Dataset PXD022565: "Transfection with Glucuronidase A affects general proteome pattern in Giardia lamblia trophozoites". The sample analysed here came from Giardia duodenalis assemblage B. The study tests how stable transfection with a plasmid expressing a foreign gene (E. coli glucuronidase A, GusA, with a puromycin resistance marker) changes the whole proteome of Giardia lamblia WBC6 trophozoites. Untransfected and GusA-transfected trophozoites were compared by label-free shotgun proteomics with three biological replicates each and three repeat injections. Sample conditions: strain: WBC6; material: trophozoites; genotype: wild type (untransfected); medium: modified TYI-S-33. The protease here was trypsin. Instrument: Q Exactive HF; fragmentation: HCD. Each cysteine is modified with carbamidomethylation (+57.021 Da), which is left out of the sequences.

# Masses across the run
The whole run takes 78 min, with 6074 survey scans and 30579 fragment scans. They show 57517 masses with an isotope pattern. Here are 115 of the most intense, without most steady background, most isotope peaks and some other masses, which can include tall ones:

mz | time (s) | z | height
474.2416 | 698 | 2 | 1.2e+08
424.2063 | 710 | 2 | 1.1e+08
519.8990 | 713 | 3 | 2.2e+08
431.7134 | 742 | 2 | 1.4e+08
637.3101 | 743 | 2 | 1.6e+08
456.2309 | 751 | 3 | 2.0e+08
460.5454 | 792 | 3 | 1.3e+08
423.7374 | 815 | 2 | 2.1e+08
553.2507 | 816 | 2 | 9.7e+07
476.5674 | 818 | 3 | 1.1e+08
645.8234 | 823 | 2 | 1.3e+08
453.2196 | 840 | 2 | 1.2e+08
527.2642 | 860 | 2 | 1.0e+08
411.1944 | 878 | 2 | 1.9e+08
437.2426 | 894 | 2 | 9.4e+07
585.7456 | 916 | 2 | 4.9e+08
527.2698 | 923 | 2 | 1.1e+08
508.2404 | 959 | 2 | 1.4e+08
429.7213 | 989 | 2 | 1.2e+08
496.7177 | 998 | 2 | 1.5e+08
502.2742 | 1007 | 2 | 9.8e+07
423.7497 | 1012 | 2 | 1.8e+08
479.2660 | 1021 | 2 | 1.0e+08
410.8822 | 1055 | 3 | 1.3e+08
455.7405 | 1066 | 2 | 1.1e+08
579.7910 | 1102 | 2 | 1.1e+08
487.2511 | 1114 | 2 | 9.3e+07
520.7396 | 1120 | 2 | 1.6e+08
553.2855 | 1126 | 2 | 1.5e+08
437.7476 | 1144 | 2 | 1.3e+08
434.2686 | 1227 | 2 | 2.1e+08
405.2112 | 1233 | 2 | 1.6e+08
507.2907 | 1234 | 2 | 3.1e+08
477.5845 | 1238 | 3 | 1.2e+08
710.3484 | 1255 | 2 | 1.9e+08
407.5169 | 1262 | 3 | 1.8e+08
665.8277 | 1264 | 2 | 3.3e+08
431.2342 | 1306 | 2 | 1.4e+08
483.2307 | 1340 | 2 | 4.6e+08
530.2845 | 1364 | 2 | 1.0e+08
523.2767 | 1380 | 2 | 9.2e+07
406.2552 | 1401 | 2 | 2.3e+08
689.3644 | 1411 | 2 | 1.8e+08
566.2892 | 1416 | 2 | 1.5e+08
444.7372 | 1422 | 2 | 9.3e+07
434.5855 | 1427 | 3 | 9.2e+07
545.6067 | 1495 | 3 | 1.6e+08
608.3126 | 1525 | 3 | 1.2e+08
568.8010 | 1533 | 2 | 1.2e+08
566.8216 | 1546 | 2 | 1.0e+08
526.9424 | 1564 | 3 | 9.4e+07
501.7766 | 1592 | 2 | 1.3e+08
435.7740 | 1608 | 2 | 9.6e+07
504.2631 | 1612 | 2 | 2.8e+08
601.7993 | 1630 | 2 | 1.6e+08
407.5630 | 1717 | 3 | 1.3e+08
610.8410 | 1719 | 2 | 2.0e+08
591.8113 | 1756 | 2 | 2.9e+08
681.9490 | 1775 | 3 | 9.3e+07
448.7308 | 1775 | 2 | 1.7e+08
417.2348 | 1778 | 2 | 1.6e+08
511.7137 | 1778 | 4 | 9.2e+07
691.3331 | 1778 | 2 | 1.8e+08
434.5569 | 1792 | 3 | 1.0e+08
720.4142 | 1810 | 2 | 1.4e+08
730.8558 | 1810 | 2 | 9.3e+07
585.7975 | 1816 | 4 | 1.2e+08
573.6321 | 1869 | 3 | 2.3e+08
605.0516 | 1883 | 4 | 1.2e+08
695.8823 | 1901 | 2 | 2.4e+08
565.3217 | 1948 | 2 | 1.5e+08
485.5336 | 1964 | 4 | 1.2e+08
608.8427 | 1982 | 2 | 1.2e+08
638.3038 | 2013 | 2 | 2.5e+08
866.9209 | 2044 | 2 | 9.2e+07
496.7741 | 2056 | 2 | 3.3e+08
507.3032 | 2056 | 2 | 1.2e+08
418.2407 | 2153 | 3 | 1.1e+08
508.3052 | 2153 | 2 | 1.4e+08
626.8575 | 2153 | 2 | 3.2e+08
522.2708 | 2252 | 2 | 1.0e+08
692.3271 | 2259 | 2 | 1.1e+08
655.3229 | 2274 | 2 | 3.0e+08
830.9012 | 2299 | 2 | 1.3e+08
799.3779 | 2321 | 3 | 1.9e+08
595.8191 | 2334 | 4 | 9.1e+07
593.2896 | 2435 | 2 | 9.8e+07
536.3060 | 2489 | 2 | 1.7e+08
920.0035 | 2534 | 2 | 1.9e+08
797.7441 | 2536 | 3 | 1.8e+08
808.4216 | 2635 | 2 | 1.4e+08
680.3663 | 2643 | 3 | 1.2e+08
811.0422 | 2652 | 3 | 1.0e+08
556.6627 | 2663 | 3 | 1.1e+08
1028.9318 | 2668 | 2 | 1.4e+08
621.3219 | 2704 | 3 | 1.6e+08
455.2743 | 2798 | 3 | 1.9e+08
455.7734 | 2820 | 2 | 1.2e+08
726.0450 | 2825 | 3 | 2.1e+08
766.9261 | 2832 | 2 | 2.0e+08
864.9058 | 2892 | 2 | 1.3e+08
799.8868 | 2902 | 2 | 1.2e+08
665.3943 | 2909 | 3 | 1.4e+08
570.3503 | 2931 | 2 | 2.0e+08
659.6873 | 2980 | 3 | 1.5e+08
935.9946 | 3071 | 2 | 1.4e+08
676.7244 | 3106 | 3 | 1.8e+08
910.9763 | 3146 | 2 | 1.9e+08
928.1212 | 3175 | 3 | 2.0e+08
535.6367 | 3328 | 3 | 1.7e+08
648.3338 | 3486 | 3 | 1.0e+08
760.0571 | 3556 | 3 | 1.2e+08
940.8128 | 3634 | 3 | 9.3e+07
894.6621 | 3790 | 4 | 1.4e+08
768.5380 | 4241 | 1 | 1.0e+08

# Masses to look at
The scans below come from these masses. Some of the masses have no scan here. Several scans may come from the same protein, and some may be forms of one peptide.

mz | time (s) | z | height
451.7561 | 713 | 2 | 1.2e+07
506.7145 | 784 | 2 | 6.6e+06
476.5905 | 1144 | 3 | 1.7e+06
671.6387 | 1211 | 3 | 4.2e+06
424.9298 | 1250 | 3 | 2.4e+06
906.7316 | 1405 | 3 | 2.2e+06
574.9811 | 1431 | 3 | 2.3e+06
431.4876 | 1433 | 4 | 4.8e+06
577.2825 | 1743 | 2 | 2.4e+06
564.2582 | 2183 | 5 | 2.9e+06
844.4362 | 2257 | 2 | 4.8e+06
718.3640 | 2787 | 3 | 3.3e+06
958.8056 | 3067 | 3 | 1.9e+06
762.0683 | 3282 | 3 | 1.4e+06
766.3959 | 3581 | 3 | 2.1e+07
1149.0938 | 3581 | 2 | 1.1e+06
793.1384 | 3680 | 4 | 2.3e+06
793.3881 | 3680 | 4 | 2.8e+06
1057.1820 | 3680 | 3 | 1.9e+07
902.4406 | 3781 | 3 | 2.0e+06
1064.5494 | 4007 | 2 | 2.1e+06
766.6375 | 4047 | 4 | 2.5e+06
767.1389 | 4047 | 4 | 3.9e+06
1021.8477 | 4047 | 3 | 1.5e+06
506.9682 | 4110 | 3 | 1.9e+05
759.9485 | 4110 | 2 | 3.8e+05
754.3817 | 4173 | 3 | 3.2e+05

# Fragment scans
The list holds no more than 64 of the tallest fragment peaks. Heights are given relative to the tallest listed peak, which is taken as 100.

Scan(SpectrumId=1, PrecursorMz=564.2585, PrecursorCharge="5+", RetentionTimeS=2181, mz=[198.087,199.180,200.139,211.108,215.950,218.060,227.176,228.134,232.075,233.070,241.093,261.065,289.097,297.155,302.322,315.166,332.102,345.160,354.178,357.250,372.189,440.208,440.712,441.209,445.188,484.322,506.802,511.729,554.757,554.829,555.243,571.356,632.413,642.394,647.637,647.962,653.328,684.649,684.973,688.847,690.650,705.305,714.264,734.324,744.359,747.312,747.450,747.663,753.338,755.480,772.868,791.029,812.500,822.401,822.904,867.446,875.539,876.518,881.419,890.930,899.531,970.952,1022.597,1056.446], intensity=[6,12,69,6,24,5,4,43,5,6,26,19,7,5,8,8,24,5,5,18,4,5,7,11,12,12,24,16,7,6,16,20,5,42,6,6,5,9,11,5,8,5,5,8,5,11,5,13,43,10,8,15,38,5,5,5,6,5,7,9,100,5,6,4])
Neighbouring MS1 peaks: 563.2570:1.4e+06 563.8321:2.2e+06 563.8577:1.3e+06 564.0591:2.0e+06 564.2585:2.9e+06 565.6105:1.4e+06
Fragment ions: none
Peptide: no reliable match
Part of the spectrum fits: NLSGLASPVLR [z=2] - 228.134 [b_2], 315.166 [b_3], 372.189 [b_4], 484.322 [y_4], 571.356 [y_5], 642.394 [y_6], 755.480 [y_7], 812.500 [y_8], 899.531 [y_9]

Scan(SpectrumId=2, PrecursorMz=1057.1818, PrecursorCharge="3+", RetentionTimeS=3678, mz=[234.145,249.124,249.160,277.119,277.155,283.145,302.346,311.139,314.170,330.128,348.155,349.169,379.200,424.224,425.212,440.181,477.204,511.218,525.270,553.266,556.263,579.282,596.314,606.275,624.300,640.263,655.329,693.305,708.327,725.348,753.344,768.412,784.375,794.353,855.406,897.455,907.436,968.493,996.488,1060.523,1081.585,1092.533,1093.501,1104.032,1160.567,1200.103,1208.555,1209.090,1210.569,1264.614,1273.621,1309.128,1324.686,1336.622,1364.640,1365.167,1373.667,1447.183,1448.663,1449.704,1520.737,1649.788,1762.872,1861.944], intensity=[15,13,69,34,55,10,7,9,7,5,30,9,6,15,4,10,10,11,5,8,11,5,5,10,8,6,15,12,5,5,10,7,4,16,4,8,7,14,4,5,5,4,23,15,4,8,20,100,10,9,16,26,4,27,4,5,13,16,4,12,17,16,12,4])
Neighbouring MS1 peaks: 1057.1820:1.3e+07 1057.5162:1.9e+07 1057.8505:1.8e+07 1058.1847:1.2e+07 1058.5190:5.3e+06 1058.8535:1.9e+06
Fragment ions: 234.145 [y_2], 349.169 [y_3], 606.275 [y_5], 693.305 [y_6], 794.353 [y_7], 907.436 [y_8], 1093.501 [y_10], 1336.622 [y_12], 1449.704 [y_13], 725.348 [y_13(2+)], 1762.872 [y_16], 1861.944 [y_17], 1060.523 [y_19(2+)], 1104.032 [y_20(2+)], 1160.567 [y_21(2+)], 1209.090 [y_22(2+)], 1273.621 [y_23(2+)], 1309.128 [y_24(2+)], 1373.667 [y_25(2+)], 1447.183 [y_26(2+)], 277.155 [b_2], 424.224 [b_3], 553.266 [b_4], 624.300 [b_5], 753.344 [b_6], 1520.737 [b_13], 1649.788 [b_14], 1200.103 [y_22-H2O(2+)], 1264.614 [y_23-H2O(2+)], 1364.640 [y_25-H2O(2+)], 249.160 [a_2], 525.270 [a_4], 249.124 [FE-CO internal], 277.119 [FE internal], 283.145 [YF-CO internal], 311.139 [YF internal], 314.170 [IEA internal], 330.128 [EAE internal], 348.155 [FEA internal], 440.181 [YFE internal], 511.218 [YFEA internal], 556.263 [PISEE internal], 655.329 [PISEEV internal]
Peptide: LYFEAEPISEEVIEAIKDGEITSEQDSK
Estimated confidence: 0.99

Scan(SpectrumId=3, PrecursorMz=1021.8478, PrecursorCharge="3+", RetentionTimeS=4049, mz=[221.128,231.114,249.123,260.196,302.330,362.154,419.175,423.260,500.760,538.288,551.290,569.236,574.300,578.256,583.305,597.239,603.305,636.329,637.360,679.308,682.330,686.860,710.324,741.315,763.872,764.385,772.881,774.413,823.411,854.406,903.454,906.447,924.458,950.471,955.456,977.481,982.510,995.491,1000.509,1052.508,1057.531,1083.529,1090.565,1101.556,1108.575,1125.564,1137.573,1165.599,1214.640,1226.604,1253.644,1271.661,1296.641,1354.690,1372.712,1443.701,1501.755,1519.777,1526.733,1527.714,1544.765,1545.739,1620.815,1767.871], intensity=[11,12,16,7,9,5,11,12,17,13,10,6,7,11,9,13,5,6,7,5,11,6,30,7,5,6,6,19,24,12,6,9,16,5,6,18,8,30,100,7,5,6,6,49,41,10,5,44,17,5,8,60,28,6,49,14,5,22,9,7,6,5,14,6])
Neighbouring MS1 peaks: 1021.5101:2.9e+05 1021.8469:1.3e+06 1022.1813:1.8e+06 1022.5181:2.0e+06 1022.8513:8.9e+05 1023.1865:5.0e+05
Fragment ions: 260.196 [y_2], 423.260 [y_3], 538.288 [y_4], 637.360 [y_5], 774.413 [y_6], 903.454 [y_7], 1000.509 [y_8], 500.760 [y_8(2+)], 1101.556 [y_9], 1214.640 [y_10], 1271.661 [y_11], 636.329 [y_11(2+)], 1372.712 [y_12], 686.860 [y_12(2+)], 1519.777 [y_13], 1620.815 [y_14], 1767.871 [y_15], 597.239 [b_5], 710.324 [b_6], 823.411 [b_7], 924.458 [b_8], 995.491 [b_9], 1108.575 [b_10], 1165.599 [b_11], 583.305 [b_11(2+)], 1296.641 [b_12], 1443.701 [b_13], 1544.765 [b_14], 772.881 [b_14(2+)], 982.510 [y_8-H2O], 1253.644 [y_11-H2O], 1354.690 [y_12-H2O], 1501.755 [y_13-H2O], 906.447 [b_8-H2O], 977.481 [b_9-H2O], 1090.565 [b_10-H2O], 574.300 [b_11-H2O(2+)], 1526.733 [b_14-H2O], 763.872 [b_14-H2O(2+)], 682.330 [a_6], 221.128 [FT-CO internal], 231.114 [FT-H2O internal], 249.123 [FT internal], 578.256 [PEHVD internal], 741.315 [PEHVDY internal]
Peptide: GTWDHILTAIGMFTFTGLTPEHVDYLK
Estimated confidence: 0.99

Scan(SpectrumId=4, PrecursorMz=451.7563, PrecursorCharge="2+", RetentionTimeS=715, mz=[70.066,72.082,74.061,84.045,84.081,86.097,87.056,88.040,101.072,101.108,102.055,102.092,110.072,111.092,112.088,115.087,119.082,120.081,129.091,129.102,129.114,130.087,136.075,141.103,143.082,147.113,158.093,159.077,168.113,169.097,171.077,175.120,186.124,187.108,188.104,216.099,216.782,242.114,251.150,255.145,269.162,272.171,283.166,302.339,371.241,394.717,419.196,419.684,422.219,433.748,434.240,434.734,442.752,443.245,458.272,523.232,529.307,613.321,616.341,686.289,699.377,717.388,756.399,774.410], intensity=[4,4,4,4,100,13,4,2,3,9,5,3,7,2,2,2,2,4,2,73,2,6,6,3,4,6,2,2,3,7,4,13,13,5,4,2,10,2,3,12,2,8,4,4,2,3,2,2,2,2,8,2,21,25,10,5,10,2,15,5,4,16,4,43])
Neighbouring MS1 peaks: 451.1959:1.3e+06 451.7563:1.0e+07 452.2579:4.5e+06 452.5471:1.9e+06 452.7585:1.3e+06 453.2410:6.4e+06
Fragment ions: 175.120 [y_1], 272.171 [y_2], 371.241 [y_3], 458.272 [y_4], 529.307 [y_5], 616.341 [y_6], 717.388 [y_7], 774.410 [y_8], 186.124 [b_2], 158.093 [y_1-NH3], 255.145 [y_2-NH3], 699.377 [y_7-H2O], 756.399 [y_8-H2O], 168.113 [b_2-H2O], 169.097 [b_2-NH3], 269.162 [b_3-H2O], 101.108 [a_1], 442.752 [p-H2O(2+)], 443.245 [p-NH3(2+)], 159.077 [GT internal], 187.108 [SV internal], 70.066 [imm(P)], 72.082 [imm(V)], 74.061 [imm(T)], 84.081 [imm(K-NH3)], 112.088 [imm(R-NH3)], 129.114 [imm(R)]
Peptide: KGTSASVPR
Estimated confidence: 0.99

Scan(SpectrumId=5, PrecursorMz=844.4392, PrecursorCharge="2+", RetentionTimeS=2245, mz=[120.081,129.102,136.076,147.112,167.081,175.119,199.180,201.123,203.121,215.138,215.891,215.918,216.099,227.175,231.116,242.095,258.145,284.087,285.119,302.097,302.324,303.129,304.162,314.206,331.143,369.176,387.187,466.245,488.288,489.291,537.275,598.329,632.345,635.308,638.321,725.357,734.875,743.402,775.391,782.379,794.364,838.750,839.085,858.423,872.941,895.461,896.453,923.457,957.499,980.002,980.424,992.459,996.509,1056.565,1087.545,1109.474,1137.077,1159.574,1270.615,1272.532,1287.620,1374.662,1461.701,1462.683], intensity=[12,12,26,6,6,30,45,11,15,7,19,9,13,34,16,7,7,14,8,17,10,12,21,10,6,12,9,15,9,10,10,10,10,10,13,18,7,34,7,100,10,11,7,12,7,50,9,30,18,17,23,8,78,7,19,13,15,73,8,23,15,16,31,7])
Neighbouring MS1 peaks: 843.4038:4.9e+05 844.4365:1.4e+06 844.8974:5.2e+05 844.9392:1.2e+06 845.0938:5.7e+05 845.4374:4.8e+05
Fragment ions: 175.119 [y_1], 466.245 [y_4], 537.275 [y_5], 638.321 [y_6], 725.357 [y_7], 782.379 [y_8], 895.461 [y_9], 996.509 [y_10], 1159.574 [y_11], 1287.620 [y_12], 1374.662 [y_13], 1461.701 [y_14], 227.175 [b_2], 314.206 [b_3], 1270.615 [y_12-NH3], 635.308 [y_12-H2O(2+)], 775.391 [b_7-H2O], 199.180 [a_2], 201.123 [LS internal], 215.138 [TL internal], 216.099 [SQ internal], 258.145 [LGS internal], 285.119 [SSQ-H2O internal], 303.129 [SSQ internal], 120.081 [imm(F)], 136.076 [imm(Y)]
Peptide: LLSSQYTLGSTAGSFR
Estimated confidence: 0.99

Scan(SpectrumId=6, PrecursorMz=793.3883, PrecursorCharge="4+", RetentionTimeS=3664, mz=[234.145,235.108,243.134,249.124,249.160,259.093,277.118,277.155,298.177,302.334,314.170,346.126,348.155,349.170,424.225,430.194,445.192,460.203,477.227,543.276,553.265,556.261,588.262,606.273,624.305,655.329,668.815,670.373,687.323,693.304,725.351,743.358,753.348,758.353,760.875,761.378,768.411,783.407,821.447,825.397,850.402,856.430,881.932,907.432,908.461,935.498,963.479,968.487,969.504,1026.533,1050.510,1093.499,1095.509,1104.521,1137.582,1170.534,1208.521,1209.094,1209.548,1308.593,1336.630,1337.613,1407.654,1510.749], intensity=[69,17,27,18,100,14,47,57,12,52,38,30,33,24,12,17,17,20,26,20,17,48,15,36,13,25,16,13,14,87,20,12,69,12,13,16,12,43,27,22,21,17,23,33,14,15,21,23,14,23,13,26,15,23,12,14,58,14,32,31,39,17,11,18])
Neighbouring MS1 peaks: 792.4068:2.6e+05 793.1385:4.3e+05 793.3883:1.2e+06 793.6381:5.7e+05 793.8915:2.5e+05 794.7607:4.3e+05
Fragment ions: 234.145 [y_2], 349.170 [y_3], 477.227 [y_4], 606.273 [y_5], 693.304 [y_6], 907.432 [y_8], 1093.499 [y_10], 1208.521 [y_11], 1336.630 [y_12], 668.815 [y_12(2+)], 725.351 [y_13(2+)], 760.875 [y_14(2+)], 825.397 [y_15(2+)], 881.932 [y_16(2+)], 1209.094 [y_22(2+)], 277.155 [b_2], 424.225 [b_3], 553.265 [b_4], 624.305 [b_5], 753.348 [b_6], 850.402 [b_7], 963.479 [b_8], 1050.510 [b_9], 1308.593 [b_11], 1407.654 [b_12], 460.203 [y_4-NH3], 588.262 [y_5-H2O], 1095.509 [y_20-NH3(2+)], 249.160 [a_2], 243.134 [IE internal], 249.124 [FE-CO internal], 259.093 [EE internal], 277.118 [FE internal], 298.177 [PIS internal], 314.170 [IEA internal], 346.126 [SEE internal], 348.155 [FEA internal], 430.194 [KDGE internal], 445.192 [SEEV internal], 556.261 [PISEE internal], 655.329 [PISEEV internal], 761.378 [y_14(2+) isotope]
Peptide: LYFEAEPISEEVIEAIKDGEITSEQDSK isolated at M+1
Estimated confidence: 0.99

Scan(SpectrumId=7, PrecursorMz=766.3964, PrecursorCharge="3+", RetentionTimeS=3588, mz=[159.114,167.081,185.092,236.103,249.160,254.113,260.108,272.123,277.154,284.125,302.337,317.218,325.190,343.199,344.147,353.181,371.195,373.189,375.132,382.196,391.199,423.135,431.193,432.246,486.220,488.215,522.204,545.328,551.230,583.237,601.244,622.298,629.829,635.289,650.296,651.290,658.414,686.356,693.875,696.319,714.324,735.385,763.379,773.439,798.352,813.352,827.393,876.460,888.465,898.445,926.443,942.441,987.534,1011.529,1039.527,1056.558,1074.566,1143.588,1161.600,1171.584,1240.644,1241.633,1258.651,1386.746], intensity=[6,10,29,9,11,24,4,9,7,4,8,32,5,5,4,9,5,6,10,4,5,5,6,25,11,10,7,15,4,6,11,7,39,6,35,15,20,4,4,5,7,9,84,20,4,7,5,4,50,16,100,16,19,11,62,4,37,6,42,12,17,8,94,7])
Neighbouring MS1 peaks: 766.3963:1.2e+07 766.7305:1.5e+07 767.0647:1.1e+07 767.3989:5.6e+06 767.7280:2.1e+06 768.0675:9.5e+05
Fragment ions: 317.218 [y_3], 159.114 [y_3(2+)], 432.246 [y_4], 545.328 [y_5], 658.414 [y_6], 773.439 [y_7], 888.465 [y_8], 987.534 [y_9], 1074.566 [y_10], 1161.600 [y_11], 1258.651 [y_12], 629.829 [y_12(2+)], 391.199 [b_3], 551.230 [b_4], 650.296 [b_5], 763.379 [b_6], 382.196 [b_6(2+)], 926.443 [b_7], 1039.527 [b_8], 1056.558 [y_10-H2O], 1143.588 [y_11-H2O], 1240.644 [y_12-H2O], 1241.633 [y_12-NH3], 373.189 [b_3-H2O], 622.298 [a_5], 735.385 [a_6], 898.445 [a_7], 1011.529 [a_8], 167.081 [PS-H2O internal], 185.092 [PS internal], 249.160 [IY-CO internal], 254.113 [PSS-H2O internal], 260.108 [CV internal], 272.123 [PSS internal], 277.154 [IY internal], 344.147 [DDL internal], 375.132 [DCV internal], 423.135 [FDC internal], 486.220 [PSSVD internal], 488.215 [DCVI internal], 522.204 [FDCV internal], 601.244 [PSSVDD internal]
Peptide: KFDCVIYIPSSVDDLIDGLK
Estimated confidence: 0.99

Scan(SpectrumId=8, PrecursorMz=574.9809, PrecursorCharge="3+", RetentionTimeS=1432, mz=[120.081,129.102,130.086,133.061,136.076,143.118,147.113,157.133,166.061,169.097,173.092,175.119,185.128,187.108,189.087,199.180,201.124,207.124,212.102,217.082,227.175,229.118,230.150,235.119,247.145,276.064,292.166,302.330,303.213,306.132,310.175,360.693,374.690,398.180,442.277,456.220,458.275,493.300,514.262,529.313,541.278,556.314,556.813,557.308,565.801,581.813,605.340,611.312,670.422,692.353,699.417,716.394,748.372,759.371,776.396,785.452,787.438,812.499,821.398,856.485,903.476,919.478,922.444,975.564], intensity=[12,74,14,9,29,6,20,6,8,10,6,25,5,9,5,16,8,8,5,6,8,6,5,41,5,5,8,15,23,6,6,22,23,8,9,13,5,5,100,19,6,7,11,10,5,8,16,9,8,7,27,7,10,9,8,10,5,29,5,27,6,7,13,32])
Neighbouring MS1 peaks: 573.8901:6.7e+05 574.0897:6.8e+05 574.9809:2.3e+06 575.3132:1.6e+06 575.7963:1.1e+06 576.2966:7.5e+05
Fragment ions: 175.119 [y_1], 303.213 [y_2], 529.313 [y_4], 699.417 [y_6], 812.499 [y_7], 975.564 [y_8], 556.813 [y_9(2+)], 605.340 [y_10(2+)], 514.262 [b_4], 611.312 [b_5], 748.372 [b_6], 374.690 [b_6(2+)], 456.220 [b_7(2+)], 541.278 [b_9(2+)], 207.124 [PH-CO internal], 235.119 [PH internal], 398.180 [PHY internal], 136.076 [imm(Y)]
Peptide: IREDPHYLGIPEKR
Estimated confidence: 0.99

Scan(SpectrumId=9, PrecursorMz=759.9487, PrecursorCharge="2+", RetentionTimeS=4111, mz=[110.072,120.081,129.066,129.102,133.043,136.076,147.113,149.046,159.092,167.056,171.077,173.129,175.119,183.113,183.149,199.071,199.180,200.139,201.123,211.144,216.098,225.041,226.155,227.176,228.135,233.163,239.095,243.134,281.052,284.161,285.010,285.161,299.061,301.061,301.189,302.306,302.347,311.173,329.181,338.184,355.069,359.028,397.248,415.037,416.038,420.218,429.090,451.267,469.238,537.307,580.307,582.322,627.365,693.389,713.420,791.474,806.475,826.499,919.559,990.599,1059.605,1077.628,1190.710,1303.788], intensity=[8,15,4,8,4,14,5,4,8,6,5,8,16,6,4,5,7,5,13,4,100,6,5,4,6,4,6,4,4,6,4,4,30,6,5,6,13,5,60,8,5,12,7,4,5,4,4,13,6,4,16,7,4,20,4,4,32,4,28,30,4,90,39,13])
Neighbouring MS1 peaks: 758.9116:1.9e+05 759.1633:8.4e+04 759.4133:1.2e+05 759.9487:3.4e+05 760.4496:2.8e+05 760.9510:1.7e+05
Fragment ions: 175.119 [y_1], 338.184 [y_2], 451.267 [y_3], 580.307 [y_4], 693.389 [y_5], 806.475 [y_6], 919.559 [y_7], 990.599 [y_8], 1077.628 [y_9], 1190.710 [y_10], 1303.788 [y_11], 216.098 [b_2], 329.181 [b_3], 713.420 [b_7], 826.499 [b_8], 199.071 [b_2-NH3], 311.173 [b_3-H2O], 582.322 [b_6-H2O], 301.189 [a_3], 173.129 [LS-CO internal], 183.113 [LS-H2O internal], 199.180 [LL-CO internal], 200.139 [NL-CO internal], 201.123 [LS internal], 227.176 [LL internal], 228.135 [NL internal], 243.134 [LE internal], 136.076 [imm(Y)]
Peptide: TNLLSAILLELYR
Estimated confidence: 0.99

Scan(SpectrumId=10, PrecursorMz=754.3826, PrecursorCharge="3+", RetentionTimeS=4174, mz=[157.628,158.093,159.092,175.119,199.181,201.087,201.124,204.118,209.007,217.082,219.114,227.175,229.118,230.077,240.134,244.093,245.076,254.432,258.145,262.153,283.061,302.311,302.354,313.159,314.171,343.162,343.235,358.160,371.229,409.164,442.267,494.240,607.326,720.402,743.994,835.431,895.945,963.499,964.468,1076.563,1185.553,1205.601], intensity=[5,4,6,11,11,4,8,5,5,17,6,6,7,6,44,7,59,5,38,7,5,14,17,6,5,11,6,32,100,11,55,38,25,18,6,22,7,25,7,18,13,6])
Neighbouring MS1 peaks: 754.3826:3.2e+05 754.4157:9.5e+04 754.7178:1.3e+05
Fragment ions: 175.119 [y_1], 262.153 [y_2], 494.240 [y_4], 607.326 [y_5], 720.402 [y_6], 835.431 [y_7], 963.499 [y_8], 1076.563 [y_9], 1205.601 [y_10], 895.945 [y_15(2+)], 245.076 [b_2], 358.160 [b_3], 1185.553 [b_10], 158.093 [y_1-NH3], 217.082 [a_2], 199.181 [LL-CO internal], 201.124 [DI-CO internal], 227.175 [LL internal], 229.118 [DI internal], 230.077 [ND internal], 240.134 [KE-H2O internal], 244.093 [QD internal], 258.145 [KE internal], 343.162 [LND internal], 371.229 [KEI internal]
Peptide: DELLNDIDKEIQDLITMSR
Estimated confidence: 0.99
Protein: Chromosome segregation protein SMC (QR46_2692, A0A132NT99)

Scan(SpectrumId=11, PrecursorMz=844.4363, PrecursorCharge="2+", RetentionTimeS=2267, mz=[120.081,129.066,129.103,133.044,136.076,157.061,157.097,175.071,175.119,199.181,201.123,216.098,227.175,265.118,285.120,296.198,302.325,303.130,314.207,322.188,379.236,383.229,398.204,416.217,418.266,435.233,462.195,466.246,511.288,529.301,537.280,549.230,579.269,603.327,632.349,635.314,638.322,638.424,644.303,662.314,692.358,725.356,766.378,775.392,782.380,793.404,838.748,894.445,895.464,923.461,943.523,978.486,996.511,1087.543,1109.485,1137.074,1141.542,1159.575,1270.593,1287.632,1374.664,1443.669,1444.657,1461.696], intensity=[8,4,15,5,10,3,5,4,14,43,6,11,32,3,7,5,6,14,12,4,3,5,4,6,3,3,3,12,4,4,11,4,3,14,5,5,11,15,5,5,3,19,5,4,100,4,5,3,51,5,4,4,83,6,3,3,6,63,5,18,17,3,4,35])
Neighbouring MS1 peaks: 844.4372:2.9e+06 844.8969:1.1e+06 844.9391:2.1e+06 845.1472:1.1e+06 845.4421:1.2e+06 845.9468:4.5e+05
The same precursor as scan 5 and at about the same time. Recurring here: scan 5's y_7, y_8, y_9, y_10, y_11, y_12, y_13 and y_14.
Fragment ions: 175.119 [y_1], 322.188 [y_2], 466.246 [y_4], 537.280 [y_5], 638.322 [y_6], 725.356 [y_7], 782.380 [y_8], 895.464 [y_9], 996.511 [y_10], 1159.575 [y_11], 1287.632 [y_12], 1374.664 [y_13], 1461.696 [y_14], 227.175 [b_2], 314.207 [b_3], 529.301 [b_5], 692.358 [b_6], 793.404 [b_7], 635.314 [y_12-H2O(2+)], 1444.657 [y_14-NH3], 296.198 [b_3-H2O], 383.229 [b_4-H2O], 511.288 [b_5-H2O], 775.392 [b_7-H2O], 199.181 [a_2], 129.066 [AG internal], 157.061 [SS-H2O internal], 175.071 [SS internal], 201.123 [LS internal], 216.098 [SQ internal], 265.118 [YT internal], 285.120 [SSQ-H2O internal], 303.130 [SSQ internal], 416.217 [LSSQ internal], 120.081 [imm(F)], 136.076 [imm(Y)]
Peptide: LLSSQYTLGSTAGSFR
Estimated confidence: 0.99

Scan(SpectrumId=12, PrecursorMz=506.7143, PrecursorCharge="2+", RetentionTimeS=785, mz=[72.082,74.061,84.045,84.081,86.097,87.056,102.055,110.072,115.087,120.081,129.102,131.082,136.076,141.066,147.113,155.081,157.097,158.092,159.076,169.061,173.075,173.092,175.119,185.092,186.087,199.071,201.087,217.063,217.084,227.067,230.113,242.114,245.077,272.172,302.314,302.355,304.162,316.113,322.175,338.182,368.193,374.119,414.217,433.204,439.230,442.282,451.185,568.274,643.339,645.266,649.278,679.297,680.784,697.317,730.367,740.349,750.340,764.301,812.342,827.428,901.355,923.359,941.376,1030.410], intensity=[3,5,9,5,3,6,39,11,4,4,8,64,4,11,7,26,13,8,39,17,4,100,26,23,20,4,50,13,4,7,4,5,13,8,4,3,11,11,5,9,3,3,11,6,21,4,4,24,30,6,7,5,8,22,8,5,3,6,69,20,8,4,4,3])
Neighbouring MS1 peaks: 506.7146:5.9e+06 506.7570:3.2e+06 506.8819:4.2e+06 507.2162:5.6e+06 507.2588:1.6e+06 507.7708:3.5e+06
Fragment ions: 175.119 [y_1], 338.182 [y_2], 439.230 [y_3], 568.274 [y_4], 697.317 [y_5], 812.342 [y_6], 941.376 [y_7], 201.087 [b_2], 316.113 [b_3], 158.092 [y_1-NH3], 679.297 [y_5-H2O], 173.092 [a_2], 374.119 [EDE internal], 74.061 [imm(T)], 84.045 [imm(E-H2O)], 102.055 [imm(E)], 136.076 [imm(Y)]
Peptide: AEDEETYR
Estimated confidence: 0.99

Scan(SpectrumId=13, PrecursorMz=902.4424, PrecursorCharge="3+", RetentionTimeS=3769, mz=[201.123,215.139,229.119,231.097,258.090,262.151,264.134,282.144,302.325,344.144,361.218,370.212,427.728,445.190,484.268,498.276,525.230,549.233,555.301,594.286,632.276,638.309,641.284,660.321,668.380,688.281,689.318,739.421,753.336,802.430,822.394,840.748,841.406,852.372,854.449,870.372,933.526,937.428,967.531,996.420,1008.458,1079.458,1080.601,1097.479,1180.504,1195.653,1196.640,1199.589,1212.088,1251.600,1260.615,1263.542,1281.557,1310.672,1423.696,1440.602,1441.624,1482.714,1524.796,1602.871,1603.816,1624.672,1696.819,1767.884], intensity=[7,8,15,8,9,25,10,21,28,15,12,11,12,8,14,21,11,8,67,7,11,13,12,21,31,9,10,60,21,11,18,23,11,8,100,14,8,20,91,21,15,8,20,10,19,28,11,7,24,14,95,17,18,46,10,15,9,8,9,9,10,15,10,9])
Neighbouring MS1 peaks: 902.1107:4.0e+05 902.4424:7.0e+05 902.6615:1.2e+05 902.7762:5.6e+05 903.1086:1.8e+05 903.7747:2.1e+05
Fragment ions: 262.151 [y_2], 361.218 [y_3], 498.276 [y_4], 555.301 [y_5], 668.380 [y_6], 739.421 [y_7], 370.212 [y_7(2+)], 854.449 [y_8], 427.728 [y_8(2+)], 967.531 [y_9], 484.268 [y_9(2+)], 1080.601 [y_10], 1195.653 [y_11], 1310.672 [y_12], 1524.796 [y_14], 1696.819 [y_16], 1767.884 [y_17], 1212.088 [y_23(2+)], 1260.615 [y_24(2+)], 840.748 [y_24(3+)], 282.144 [b_3], 594.286 [b_6], 822.394 [b_8], 937.428 [b_9], 1008.458 [b_10], 1180.504 [b_12], 1281.557 [b_13], 1624.672 [b_16], 1251.600 [y_24-H2O(2+)], 264.134 [b_3-H2O], 1263.542 [b_13-H2O], 201.123 [DI-CO internal], 215.139 [TI internal], 229.119 [DI internal], 344.144 [DID internal], 445.190 [DTID internal], 525.230 [PPSQD internal], 638.309 [PPSQDI internal]
Peptide: SPPPSQDIDAGDTIDDIIDALGHVSR isolated at M+1
Estimated confidence: 0.95

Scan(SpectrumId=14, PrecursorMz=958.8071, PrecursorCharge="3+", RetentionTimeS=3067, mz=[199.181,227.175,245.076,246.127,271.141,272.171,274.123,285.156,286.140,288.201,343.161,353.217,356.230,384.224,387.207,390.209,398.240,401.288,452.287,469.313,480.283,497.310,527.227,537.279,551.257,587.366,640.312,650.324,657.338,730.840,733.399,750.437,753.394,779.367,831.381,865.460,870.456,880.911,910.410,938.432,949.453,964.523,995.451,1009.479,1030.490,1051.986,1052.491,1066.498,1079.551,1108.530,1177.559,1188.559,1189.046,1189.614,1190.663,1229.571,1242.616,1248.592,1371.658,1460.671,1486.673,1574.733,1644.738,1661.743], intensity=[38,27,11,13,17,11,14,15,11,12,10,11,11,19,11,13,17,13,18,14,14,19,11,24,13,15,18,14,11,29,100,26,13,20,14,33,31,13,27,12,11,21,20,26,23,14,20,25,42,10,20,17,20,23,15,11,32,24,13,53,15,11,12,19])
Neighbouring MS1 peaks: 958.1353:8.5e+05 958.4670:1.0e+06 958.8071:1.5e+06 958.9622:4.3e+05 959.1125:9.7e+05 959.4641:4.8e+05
Fragment ions: 390.209 [y_3], 537.279 [y_4], 733.399 [y_6], 870.456 [y_7], 1030.490 [y_8], 1177.559 [y_9], 1248.592 [y_10], 1460.671 [y_12], 730.840 [y_12(2+)], 1574.733 [y_13], 1661.743 [y_14], 831.381 [y_14(2+)], 880.911 [y_15(2+)], 938.432 [y_16(2+)], 995.451 [y_17(2+)], 1051.986 [y_18(2+)], 1108.530 [y_19(2+)], 1188.559 [y_20(2+)], 227.175 [b_2], 398.240 [b_4], 497.310 [b_5], 657.338 [b_6], 1644.738 [y_14-NH3], 1229.571 [y_21-NH3(2+)], 1371.658 [y_24-NH3(2+)], 480.283 [b_5-NH3], 640.312 [b_6-NH3], 753.394 [b_7-NH3], 199.181 [a_2], 469.313 [a_5], 246.127 [CL-CO internal], 271.141 [GNV internal], 274.123 [CL internal], 285.156 [LGN internal], 343.161 [LND internal], 384.224 [LGNV internal], 387.207 [CLL internal], 1052.491 [y_18(2+) isotope]
Peptide: LLGNVCLLNDVSNPDAFCHPVFTNR isolated at M+2
Estimated confidence: 0.99

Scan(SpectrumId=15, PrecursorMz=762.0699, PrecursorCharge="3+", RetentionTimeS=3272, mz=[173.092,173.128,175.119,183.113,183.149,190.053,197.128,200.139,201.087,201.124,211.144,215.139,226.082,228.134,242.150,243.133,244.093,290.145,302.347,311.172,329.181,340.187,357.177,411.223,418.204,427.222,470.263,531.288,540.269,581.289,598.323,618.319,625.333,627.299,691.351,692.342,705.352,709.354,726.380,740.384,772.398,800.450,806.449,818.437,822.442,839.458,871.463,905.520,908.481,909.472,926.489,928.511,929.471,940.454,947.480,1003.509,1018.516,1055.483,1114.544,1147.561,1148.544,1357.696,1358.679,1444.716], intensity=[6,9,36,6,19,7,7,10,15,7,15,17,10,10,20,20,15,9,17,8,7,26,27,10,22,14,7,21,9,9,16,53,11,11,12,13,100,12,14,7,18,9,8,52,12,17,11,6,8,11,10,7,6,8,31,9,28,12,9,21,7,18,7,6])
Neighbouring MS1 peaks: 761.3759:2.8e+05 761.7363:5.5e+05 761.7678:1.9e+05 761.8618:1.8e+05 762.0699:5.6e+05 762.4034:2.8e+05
Fragment ions: 175.119 [y_1], 290.145 [y_2], 418.204 [y_3], 531.288 [y_4], 618.319 [y_5], 705.352 [y_6], 818.437 [y_7], 947.480 [y_8], 1018.516 [y_9], 1147.561 [y_10], 1357.696 [y_12], 1444.716 [y_13], 243.133 [b_2], 357.177 [b_3], 470.263 [b_4], 598.323 [b_6], 726.380 [b_7], 839.458 [b_8], 926.489 [b_9], 929.471 [y_8-H2O], 581.289 [b_6-NH3], 709.354 [b_7-NH3], 822.442 [b_8-NH3], 908.481 [b_9-H2O], 909.472 [b_9-NH3], 215.139 [a_2], 329.181 [a_3], 173.092 [EA-CO internal], 173.128 [IS-CO internal], 183.113 [IS-H2O internal], 183.149 [PL-CO internal], 200.139 [NL-CO internal], 201.087 [EA internal], 201.124 [IS internal], 211.144 [PL internal], 226.082 [EN-H2O internal], 228.134 [NL internal], 242.150 [QI internal], 244.093 [EN internal], 340.187 [PLE internal], 411.223 [PLEA internal], 427.222 [SPLE internal], 540.269 [PLEAE internal]
Peptide: IENLGAQISPLEAELSSLQDR isolated at M+1
Estimated confidence: 0.99

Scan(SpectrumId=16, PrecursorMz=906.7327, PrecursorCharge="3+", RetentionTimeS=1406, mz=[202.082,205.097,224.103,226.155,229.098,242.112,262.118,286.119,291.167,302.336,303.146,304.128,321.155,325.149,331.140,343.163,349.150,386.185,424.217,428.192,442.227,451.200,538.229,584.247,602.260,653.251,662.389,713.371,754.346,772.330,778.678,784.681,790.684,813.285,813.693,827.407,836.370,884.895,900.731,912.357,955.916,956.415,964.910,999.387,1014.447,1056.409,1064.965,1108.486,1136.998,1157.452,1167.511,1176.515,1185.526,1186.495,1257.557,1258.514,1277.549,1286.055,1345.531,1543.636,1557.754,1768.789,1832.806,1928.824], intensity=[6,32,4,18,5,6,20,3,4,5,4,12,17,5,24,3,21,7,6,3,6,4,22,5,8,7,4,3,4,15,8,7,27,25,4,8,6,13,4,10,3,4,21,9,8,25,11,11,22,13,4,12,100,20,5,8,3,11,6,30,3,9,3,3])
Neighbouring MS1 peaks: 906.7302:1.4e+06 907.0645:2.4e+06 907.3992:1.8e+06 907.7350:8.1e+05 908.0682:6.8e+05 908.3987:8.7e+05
Fragment ions: 291.167 [y_3], 451.200 [y_4], 538.229 [y_5], 653.251 [y_6], 813.285 [y_7], 912.357 [y_8], 999.387 [y_9], 1056.409 [y_10], 1157.452 [y_11], 1258.514 [y_12], 1345.531 [y_13], 1543.636 [y_15], 772.330 [y_15(2+)], 836.370 [y_16(2+)], 1768.789 [y_17], 884.895 [y_17(2+)], 1928.824 [y_18], 964.910 [y_18(2+)], 1014.447 [y_19(2+)], 1064.965 [y_20(2+)], 1108.486 [y_21(2+)], 1136.998 [y_22(2+)], 1185.526 [y_23(2+)], 1257.557 [y_25(2+)], 1286.055 [y_26(2+)], 205.097 [b_2], 262.118 [b_3], 349.150 [b_4], 955.916 [y_18-H2O(2+)], 1176.515 [y_23-H2O(2+)], 331.140 [b_4-H2O], 428.192 [b_5-H2O], 1277.549 [b_26-H2O(2+)], 321.155 [a_4], 900.731 [p-H2O(3+)], 202.082 [GGS internal], 224.103 [GSP-H2O internal], 226.155 [PK internal], 242.112 [GSP internal], 343.163 [PGST internal], 386.185 [CPK internal], 442.227 [PGSTV internal], 602.260 [PGSTVC internal], 956.415 [y_18-H2O(2+) isotope]
Peptide: FGGSPGSTVCPKPTSTTGSVCDSCGSK
Estimated confidence: 0.99

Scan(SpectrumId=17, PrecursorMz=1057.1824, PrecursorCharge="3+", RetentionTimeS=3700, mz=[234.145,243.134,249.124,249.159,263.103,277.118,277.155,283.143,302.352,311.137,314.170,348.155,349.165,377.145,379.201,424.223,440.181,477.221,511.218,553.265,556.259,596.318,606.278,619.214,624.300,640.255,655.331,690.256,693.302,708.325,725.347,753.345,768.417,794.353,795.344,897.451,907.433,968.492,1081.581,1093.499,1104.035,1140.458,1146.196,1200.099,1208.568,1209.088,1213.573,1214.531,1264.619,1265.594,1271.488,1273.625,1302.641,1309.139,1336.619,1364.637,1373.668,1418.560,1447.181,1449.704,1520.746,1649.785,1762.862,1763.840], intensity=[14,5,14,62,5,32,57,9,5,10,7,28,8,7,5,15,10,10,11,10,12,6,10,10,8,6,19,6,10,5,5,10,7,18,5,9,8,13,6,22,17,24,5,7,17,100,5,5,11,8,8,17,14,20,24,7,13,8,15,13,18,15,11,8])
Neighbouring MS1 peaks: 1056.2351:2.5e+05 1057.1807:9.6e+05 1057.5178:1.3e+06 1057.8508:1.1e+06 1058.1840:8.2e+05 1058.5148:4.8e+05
The same precursor as scan 2 and at about the same time. The peaks in common include scan 2's y_13(2+), y_16, y_20(2+), y_22(2+), y_23(2+), y_24(2+), y_25(2+) and y_26(2+).
Fragment ions: 234.145 [y_2], 606.278 [y_5], 693.302 [y_6], 794.353 [y_7], 907.433 [y_8], 1093.499 [y_10], 1336.619 [y_12], 1449.704 [y_13], 725.347 [y_13(2+)], 1762.862 [y_16], 1104.035 [y_20(2+)], 1209.088 [y_22(2+)], 1273.625 [y_23(2+)], 1309.139 [y_24(2+)], 1373.668 [y_25(2+)], 1447.181 [y_26(2+)], 277.155 [b_2], 424.223 [b_3], 553.265 [b_4], 624.300 [b_5], 753.345 [b_6], 1520.746 [b_13], 1649.785 [b_14], 1200.099 [y_22-H2O(2+)], 1264.619 [y_23-H2O(2+)], 1364.637 [y_25-H2O(2+)], 249.159 [a_2], 243.134 [IE internal], 249.124 [FE-CO internal], 277.118 [FE internal], 283.143 [YF-CO internal], 311.137 [YF internal], 314.170 [IEA internal], 348.155 [FEA internal], 440.181 [YFE internal], 511.218 [YFEA internal], 556.259 [PISEE internal], 655.331 [PISEEV internal]
Peptide: LYFEAEPISEEVIEAIKDGEITSEQDSK
Estimated confidence: 0.99

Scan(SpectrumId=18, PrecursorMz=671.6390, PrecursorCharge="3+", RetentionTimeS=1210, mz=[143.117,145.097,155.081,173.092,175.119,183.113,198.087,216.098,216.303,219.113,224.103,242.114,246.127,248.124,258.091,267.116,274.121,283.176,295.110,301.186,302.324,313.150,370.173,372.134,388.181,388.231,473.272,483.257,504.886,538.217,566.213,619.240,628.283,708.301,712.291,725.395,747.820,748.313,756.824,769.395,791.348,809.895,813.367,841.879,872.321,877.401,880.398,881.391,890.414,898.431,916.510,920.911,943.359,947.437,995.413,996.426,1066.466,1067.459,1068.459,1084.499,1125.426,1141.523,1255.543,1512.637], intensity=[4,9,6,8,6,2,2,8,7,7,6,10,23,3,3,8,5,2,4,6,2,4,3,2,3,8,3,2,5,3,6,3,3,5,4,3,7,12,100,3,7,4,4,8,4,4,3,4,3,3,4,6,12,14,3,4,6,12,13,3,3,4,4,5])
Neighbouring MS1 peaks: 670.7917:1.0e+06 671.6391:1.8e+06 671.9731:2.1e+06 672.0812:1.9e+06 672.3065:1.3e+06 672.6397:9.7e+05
Fragment ions: 175.119 [y_1], 388.231 [y_3], 791.348 [y_6], 890.414 [y_7], 947.437 [y_8], 1084.499 [y_9], 1141.523 [y_10], 628.283 [y_11(2+)], 708.301 [y_12(2+)], 1512.637 [y_13], 756.824 [y_13(2+)], 813.367 [y_14(2+)], 841.879 [y_15(2+)], 877.401 [y_16(2+)], 920.911 [y_17(2+)], 173.092 [b_2], 388.181 [b_5], 1066.466 [b_11], 1067.459 [y_9-NH3], 747.820 [y_13-H2O(2+)], 748.313 [y_13-NH3(2+)], 155.081 [b_2-H2O], 242.114 [b_3-H2O], 313.150 [b_4-H2O], 370.173 [b_5-H2O], 483.257 [b_6-H2O], 145.097 [a_2], 198.087 [SAG-H2O internal], 216.098 [SAG internal], 258.091 [PC internal], 372.134 [PCN internal], 566.213 [PCNGH internal], 1068.459 [y_9-NH3 isotope]
Peptide: ATSAGIPCNGHGVCQDNVR
Estimated confidence: 0.99

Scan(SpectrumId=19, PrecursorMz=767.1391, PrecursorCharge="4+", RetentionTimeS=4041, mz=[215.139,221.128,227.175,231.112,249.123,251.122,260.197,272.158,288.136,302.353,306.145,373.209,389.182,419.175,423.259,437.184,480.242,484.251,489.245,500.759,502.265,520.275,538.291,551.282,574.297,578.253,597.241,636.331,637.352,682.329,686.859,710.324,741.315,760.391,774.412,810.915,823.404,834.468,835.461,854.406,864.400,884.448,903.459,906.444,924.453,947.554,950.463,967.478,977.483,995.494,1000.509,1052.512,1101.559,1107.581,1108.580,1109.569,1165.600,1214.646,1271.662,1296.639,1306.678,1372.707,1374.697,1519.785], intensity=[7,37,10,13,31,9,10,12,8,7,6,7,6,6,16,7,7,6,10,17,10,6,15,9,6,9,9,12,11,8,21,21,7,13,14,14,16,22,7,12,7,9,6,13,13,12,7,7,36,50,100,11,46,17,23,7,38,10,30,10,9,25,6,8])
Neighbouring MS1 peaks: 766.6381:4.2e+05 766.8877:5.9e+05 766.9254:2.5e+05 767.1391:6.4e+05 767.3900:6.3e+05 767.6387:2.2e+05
Fragment ions: 260.197 [y_2], 423.259 [y_3], 538.291 [y_4], 637.352 [y_5], 774.412 [y_6], 903.459 [y_7], 1000.509 [y_8], 500.759 [y_8(2+)], 1101.559 [y_9], 551.282 [y_9(2+)], 1214.646 [y_10], 1271.662 [y_11], 636.331 [y_11(2+)], 1372.707 [y_12], 686.859 [y_12(2+)], 1519.785 [y_13], 760.391 [y_13(2+)], 810.915 [y_14(2+)], 884.448 [y_15(2+)], 597.241 [b_5], 710.324 [b_6], 823.404 [b_7], 924.453 [b_8], 995.494 [b_9], 1108.580 [b_10], 1165.600 [b_11], 1296.639 [b_12], 520.275 [y_4-H2O], 906.444 [b_8-H2O], 977.483 [b_9-H2O], 489.245 [b_9-H2O(2+)], 574.297 [b_11-H2O(2+)], 682.329 [a_6], 215.139 [LT internal], 221.128 [FT-CO internal], 227.175 [IL internal], 231.112 [FT-H2O internal], 249.123 [FT internal], 272.158 [TGL internal], 288.136 [TW internal], 306.145 [FTG internal], 373.209 [TGLT internal], 437.184 [GMFT internal], 578.253 [PEHVD internal], 741.315 [PEHVDY internal]
Peptide: GTWDHILTAIGMFTFTGLTPEHVDYLK isolated at M+2
Estimated confidence: 0.99

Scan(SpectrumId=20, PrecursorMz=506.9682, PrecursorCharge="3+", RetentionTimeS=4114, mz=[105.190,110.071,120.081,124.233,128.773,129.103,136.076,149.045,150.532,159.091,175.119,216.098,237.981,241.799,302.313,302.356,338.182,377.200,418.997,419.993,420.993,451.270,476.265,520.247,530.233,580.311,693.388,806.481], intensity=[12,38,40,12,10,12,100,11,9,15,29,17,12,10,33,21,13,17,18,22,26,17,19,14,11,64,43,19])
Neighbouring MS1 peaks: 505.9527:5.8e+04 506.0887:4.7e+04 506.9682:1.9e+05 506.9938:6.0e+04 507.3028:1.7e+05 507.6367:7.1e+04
Same neutral mass as scan 9, in a different charge state and at about the same time. The peaks in common include scan 9's b_2, y_1, y_2, y_3, y_4, y_5 and y_6.
Fragment ions: 175.119 [y_1], 338.182 [y_2], 451.270 [y_3], 580.311 [y_4], 693.388 [y_5], 806.481 [y_6], 216.098 [b_2], 136.076 [imm(Y)]
Peptide: TNLLSAILLELYR
Estimated confidence: 0.99

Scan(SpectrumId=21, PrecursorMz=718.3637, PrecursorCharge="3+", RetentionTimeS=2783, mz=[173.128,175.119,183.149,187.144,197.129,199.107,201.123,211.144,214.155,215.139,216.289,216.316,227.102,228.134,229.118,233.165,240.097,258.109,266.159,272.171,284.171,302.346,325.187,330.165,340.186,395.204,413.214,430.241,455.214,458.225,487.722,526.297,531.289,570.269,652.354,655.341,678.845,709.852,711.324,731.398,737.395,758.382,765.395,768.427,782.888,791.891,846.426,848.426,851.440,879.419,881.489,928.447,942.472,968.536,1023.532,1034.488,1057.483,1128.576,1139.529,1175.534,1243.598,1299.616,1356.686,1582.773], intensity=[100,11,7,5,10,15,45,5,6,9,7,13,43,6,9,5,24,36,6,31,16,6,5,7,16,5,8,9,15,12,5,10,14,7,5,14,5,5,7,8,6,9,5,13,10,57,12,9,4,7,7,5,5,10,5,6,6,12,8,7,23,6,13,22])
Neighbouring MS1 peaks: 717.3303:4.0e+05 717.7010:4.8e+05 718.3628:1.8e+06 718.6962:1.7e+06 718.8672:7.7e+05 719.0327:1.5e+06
Fragment ions: 284.171 [y_2], 413.214 [y_3], 526.297 [y_4], 655.341 [y_5], 768.427 [y_6], 968.536 [y_8], 1128.576 [y_9], 1243.598 [y_10], 1356.686 [y_11], 678.845 [y_11(2+)], 1582.773 [y_13], 791.891 [y_13(2+)], 848.426 [y_14(2+)], 201.123 [b_2], 330.165 [b_3], 458.225 [b_4], 266.159 [y_2-H2O], 395.204 [y_3-H2O], 782.888 [y_13-H2O(2+)], 173.128 [a_2], 183.149 [IP-CO internal], 199.107 [PE-CO internal], 211.144 [IP internal], 227.102 [PE internal], 229.118 [VE internal], 240.097 [EQ-H2O internal], 258.109 [EQ internal], 340.186 [IPE internal], 455.214 [PEID internal]
Peptide: TVEQIPEIDCSLIELEHK
Estimated confidence: 0.99

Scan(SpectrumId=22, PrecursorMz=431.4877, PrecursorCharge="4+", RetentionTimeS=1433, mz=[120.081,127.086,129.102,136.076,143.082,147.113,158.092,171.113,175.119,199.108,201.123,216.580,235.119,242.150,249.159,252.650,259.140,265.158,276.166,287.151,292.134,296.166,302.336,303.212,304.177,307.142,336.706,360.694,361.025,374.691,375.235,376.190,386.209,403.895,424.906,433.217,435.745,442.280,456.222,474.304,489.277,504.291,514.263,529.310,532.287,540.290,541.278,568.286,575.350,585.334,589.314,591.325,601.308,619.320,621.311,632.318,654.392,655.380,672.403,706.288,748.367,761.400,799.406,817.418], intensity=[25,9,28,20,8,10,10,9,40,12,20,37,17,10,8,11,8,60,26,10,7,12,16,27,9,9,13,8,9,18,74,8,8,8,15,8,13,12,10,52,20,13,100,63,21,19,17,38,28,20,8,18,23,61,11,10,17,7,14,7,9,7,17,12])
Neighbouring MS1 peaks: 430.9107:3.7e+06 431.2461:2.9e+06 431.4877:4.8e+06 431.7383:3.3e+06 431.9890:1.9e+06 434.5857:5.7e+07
Same neutral mass as scan 8, in a different charge state and at about the same time. The peaks in common include scan 8's b_4, b_6, b_6(2+), b_7(2+), b_9(2+), y_1, y_2 and y_4.
Fragment ions: 175.119 [y_1], 303.212 [y_2], 529.310 [y_4], 265.158 [y_4(2+)], 403.895 [y_10(3+)], 514.263 [b_4], 748.367 [b_6], 374.691 [b_6(2+)], 456.222 [b_7(2+)], 541.278 [b_9(2+)], 158.092 [y_1-NH3], 127.086 [b_2-NH3(2+)], 568.286 [PHYLG internal], 136.076 [imm(Y)]
Peptide: IREDPHYLGIPEKR
Estimated confidence: 0.99
Probable co-eluting peptide: FREVSPTVVTR [z=3] - 276.166 [y_2], 304.177 [b_2], 375.235 [y_3], 433.217 [b_3], 474.304 [y_4], 532.287 [b_4], 575.350 [y_5], 619.320 [b_5], 672.403 [y_6], 817.418 [b_7]

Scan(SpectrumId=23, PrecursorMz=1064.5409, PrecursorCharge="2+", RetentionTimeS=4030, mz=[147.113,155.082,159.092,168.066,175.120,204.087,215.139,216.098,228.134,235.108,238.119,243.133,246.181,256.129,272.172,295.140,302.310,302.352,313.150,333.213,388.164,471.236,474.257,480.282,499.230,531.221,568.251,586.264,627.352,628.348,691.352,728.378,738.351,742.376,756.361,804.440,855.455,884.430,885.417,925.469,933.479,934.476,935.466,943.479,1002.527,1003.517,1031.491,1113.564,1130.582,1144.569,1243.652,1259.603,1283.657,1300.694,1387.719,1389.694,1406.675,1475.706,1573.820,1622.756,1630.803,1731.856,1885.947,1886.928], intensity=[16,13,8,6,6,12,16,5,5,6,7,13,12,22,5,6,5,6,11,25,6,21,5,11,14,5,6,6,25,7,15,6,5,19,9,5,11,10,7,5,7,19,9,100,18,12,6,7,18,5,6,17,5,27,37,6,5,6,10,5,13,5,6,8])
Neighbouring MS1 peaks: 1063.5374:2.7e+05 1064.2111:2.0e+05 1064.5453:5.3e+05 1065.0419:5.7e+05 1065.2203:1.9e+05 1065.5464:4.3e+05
Fragment ions: 147.113 [y_1], 246.181 [y_2], 333.213 [y_3], 480.282 [y_4], 627.352 [y_5], 742.376 [y_6], 855.455 [y_7], 1002.527 [y_8], 1130.582 [y_9], 1243.652 [y_10], 1300.694 [y_11], 1387.719 [y_12], 1573.820 [y_13], 1630.803 [y_14], 1731.856 [y_15], 1885.947 [y_17], 943.479 [y_17(2+)], 243.133 [b_2], 885.417 [b_9], 1113.564 [y_9-NH3], 1283.657 [y_11-NH3], 934.476 [y_17-H2O(2+)], 215.139 [a_2], 155.082 [PG internal], 216.098 [GTG internal], 235.108 [FS internal], 238.119 [PGT-H2O internal], 256.129 [PGT internal], 313.150 [PGTG internal], 388.164 [GWSG internal], 499.230 [PGTGW internal], 586.264 [PGTGWS internal], 159.092 [imm(W)]
Peptide: LEPGTGWSGLQFLDFFSVK
Estimated confidence: 0.99

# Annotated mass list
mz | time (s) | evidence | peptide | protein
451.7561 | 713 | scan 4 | KGTSASVPR | -
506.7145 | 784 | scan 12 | AEDEETYR | -
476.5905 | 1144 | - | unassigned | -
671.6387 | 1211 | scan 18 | ATSAGIPCNGHGVCQDNVR | -
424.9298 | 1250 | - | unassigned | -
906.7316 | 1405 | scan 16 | FGGSPGSTVCPKPTSTTGSVCDSCGSK | -
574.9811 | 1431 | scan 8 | IREDPHYLGIPEKR | -
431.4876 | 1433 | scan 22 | IREDPHYLGIPEKR | -
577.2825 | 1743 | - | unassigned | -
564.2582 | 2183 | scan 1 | unassigned | -
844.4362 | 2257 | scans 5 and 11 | LLSSQYTLGSTAGSFR | -
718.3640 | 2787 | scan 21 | TVEQIPEIDCSLIELEHK | -
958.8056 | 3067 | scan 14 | LLGNVCLLNDVSNPDAFCHPVFTNR isolated at M+2 | -
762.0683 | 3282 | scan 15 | IENLGAQISPLEAELSSLQDR isolated at M+1 | -
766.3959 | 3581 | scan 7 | KFDCVIYIPSSVDDLIDGLK | -
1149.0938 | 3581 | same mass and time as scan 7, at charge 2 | KFDCVIYIPSSVDDLIDGLK | -
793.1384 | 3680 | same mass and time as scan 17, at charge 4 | LYFEAEPISEEVIEAIKDGEITSEQDSK | -
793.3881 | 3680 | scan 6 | LYFEAEPISEEVIEAIKDGEITSEQDSK isolated at M+1 | -
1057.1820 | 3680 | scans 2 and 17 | LYFEAEPISEEVIEAIKDGEITSEQDSK | -
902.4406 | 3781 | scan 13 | SPPPSQDIDAGDTIDDIIDALGHVSR isolated at M+1 | -
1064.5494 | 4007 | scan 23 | LEPGTGWSGLQFLDFFSVK | -
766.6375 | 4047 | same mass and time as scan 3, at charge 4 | GTWDHILTAIGMFTFTGLTPEHVDYLK | -
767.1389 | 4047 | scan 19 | GTWDHILTAIGMFTFTGLTPEHVDYLK isolated at M+2 | -
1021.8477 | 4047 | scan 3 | GTWDHILTAIGMFTFTGLTPEHVDYLK | -
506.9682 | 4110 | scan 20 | TNLLSAILLELYR | -
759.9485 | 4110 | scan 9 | TNLLSAILLELYR | -
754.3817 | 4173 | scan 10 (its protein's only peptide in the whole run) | DELLNDIDKEIQDLITMSR | Chromosome segregation protein SMC (A0A132NT99) (rests on one peptide)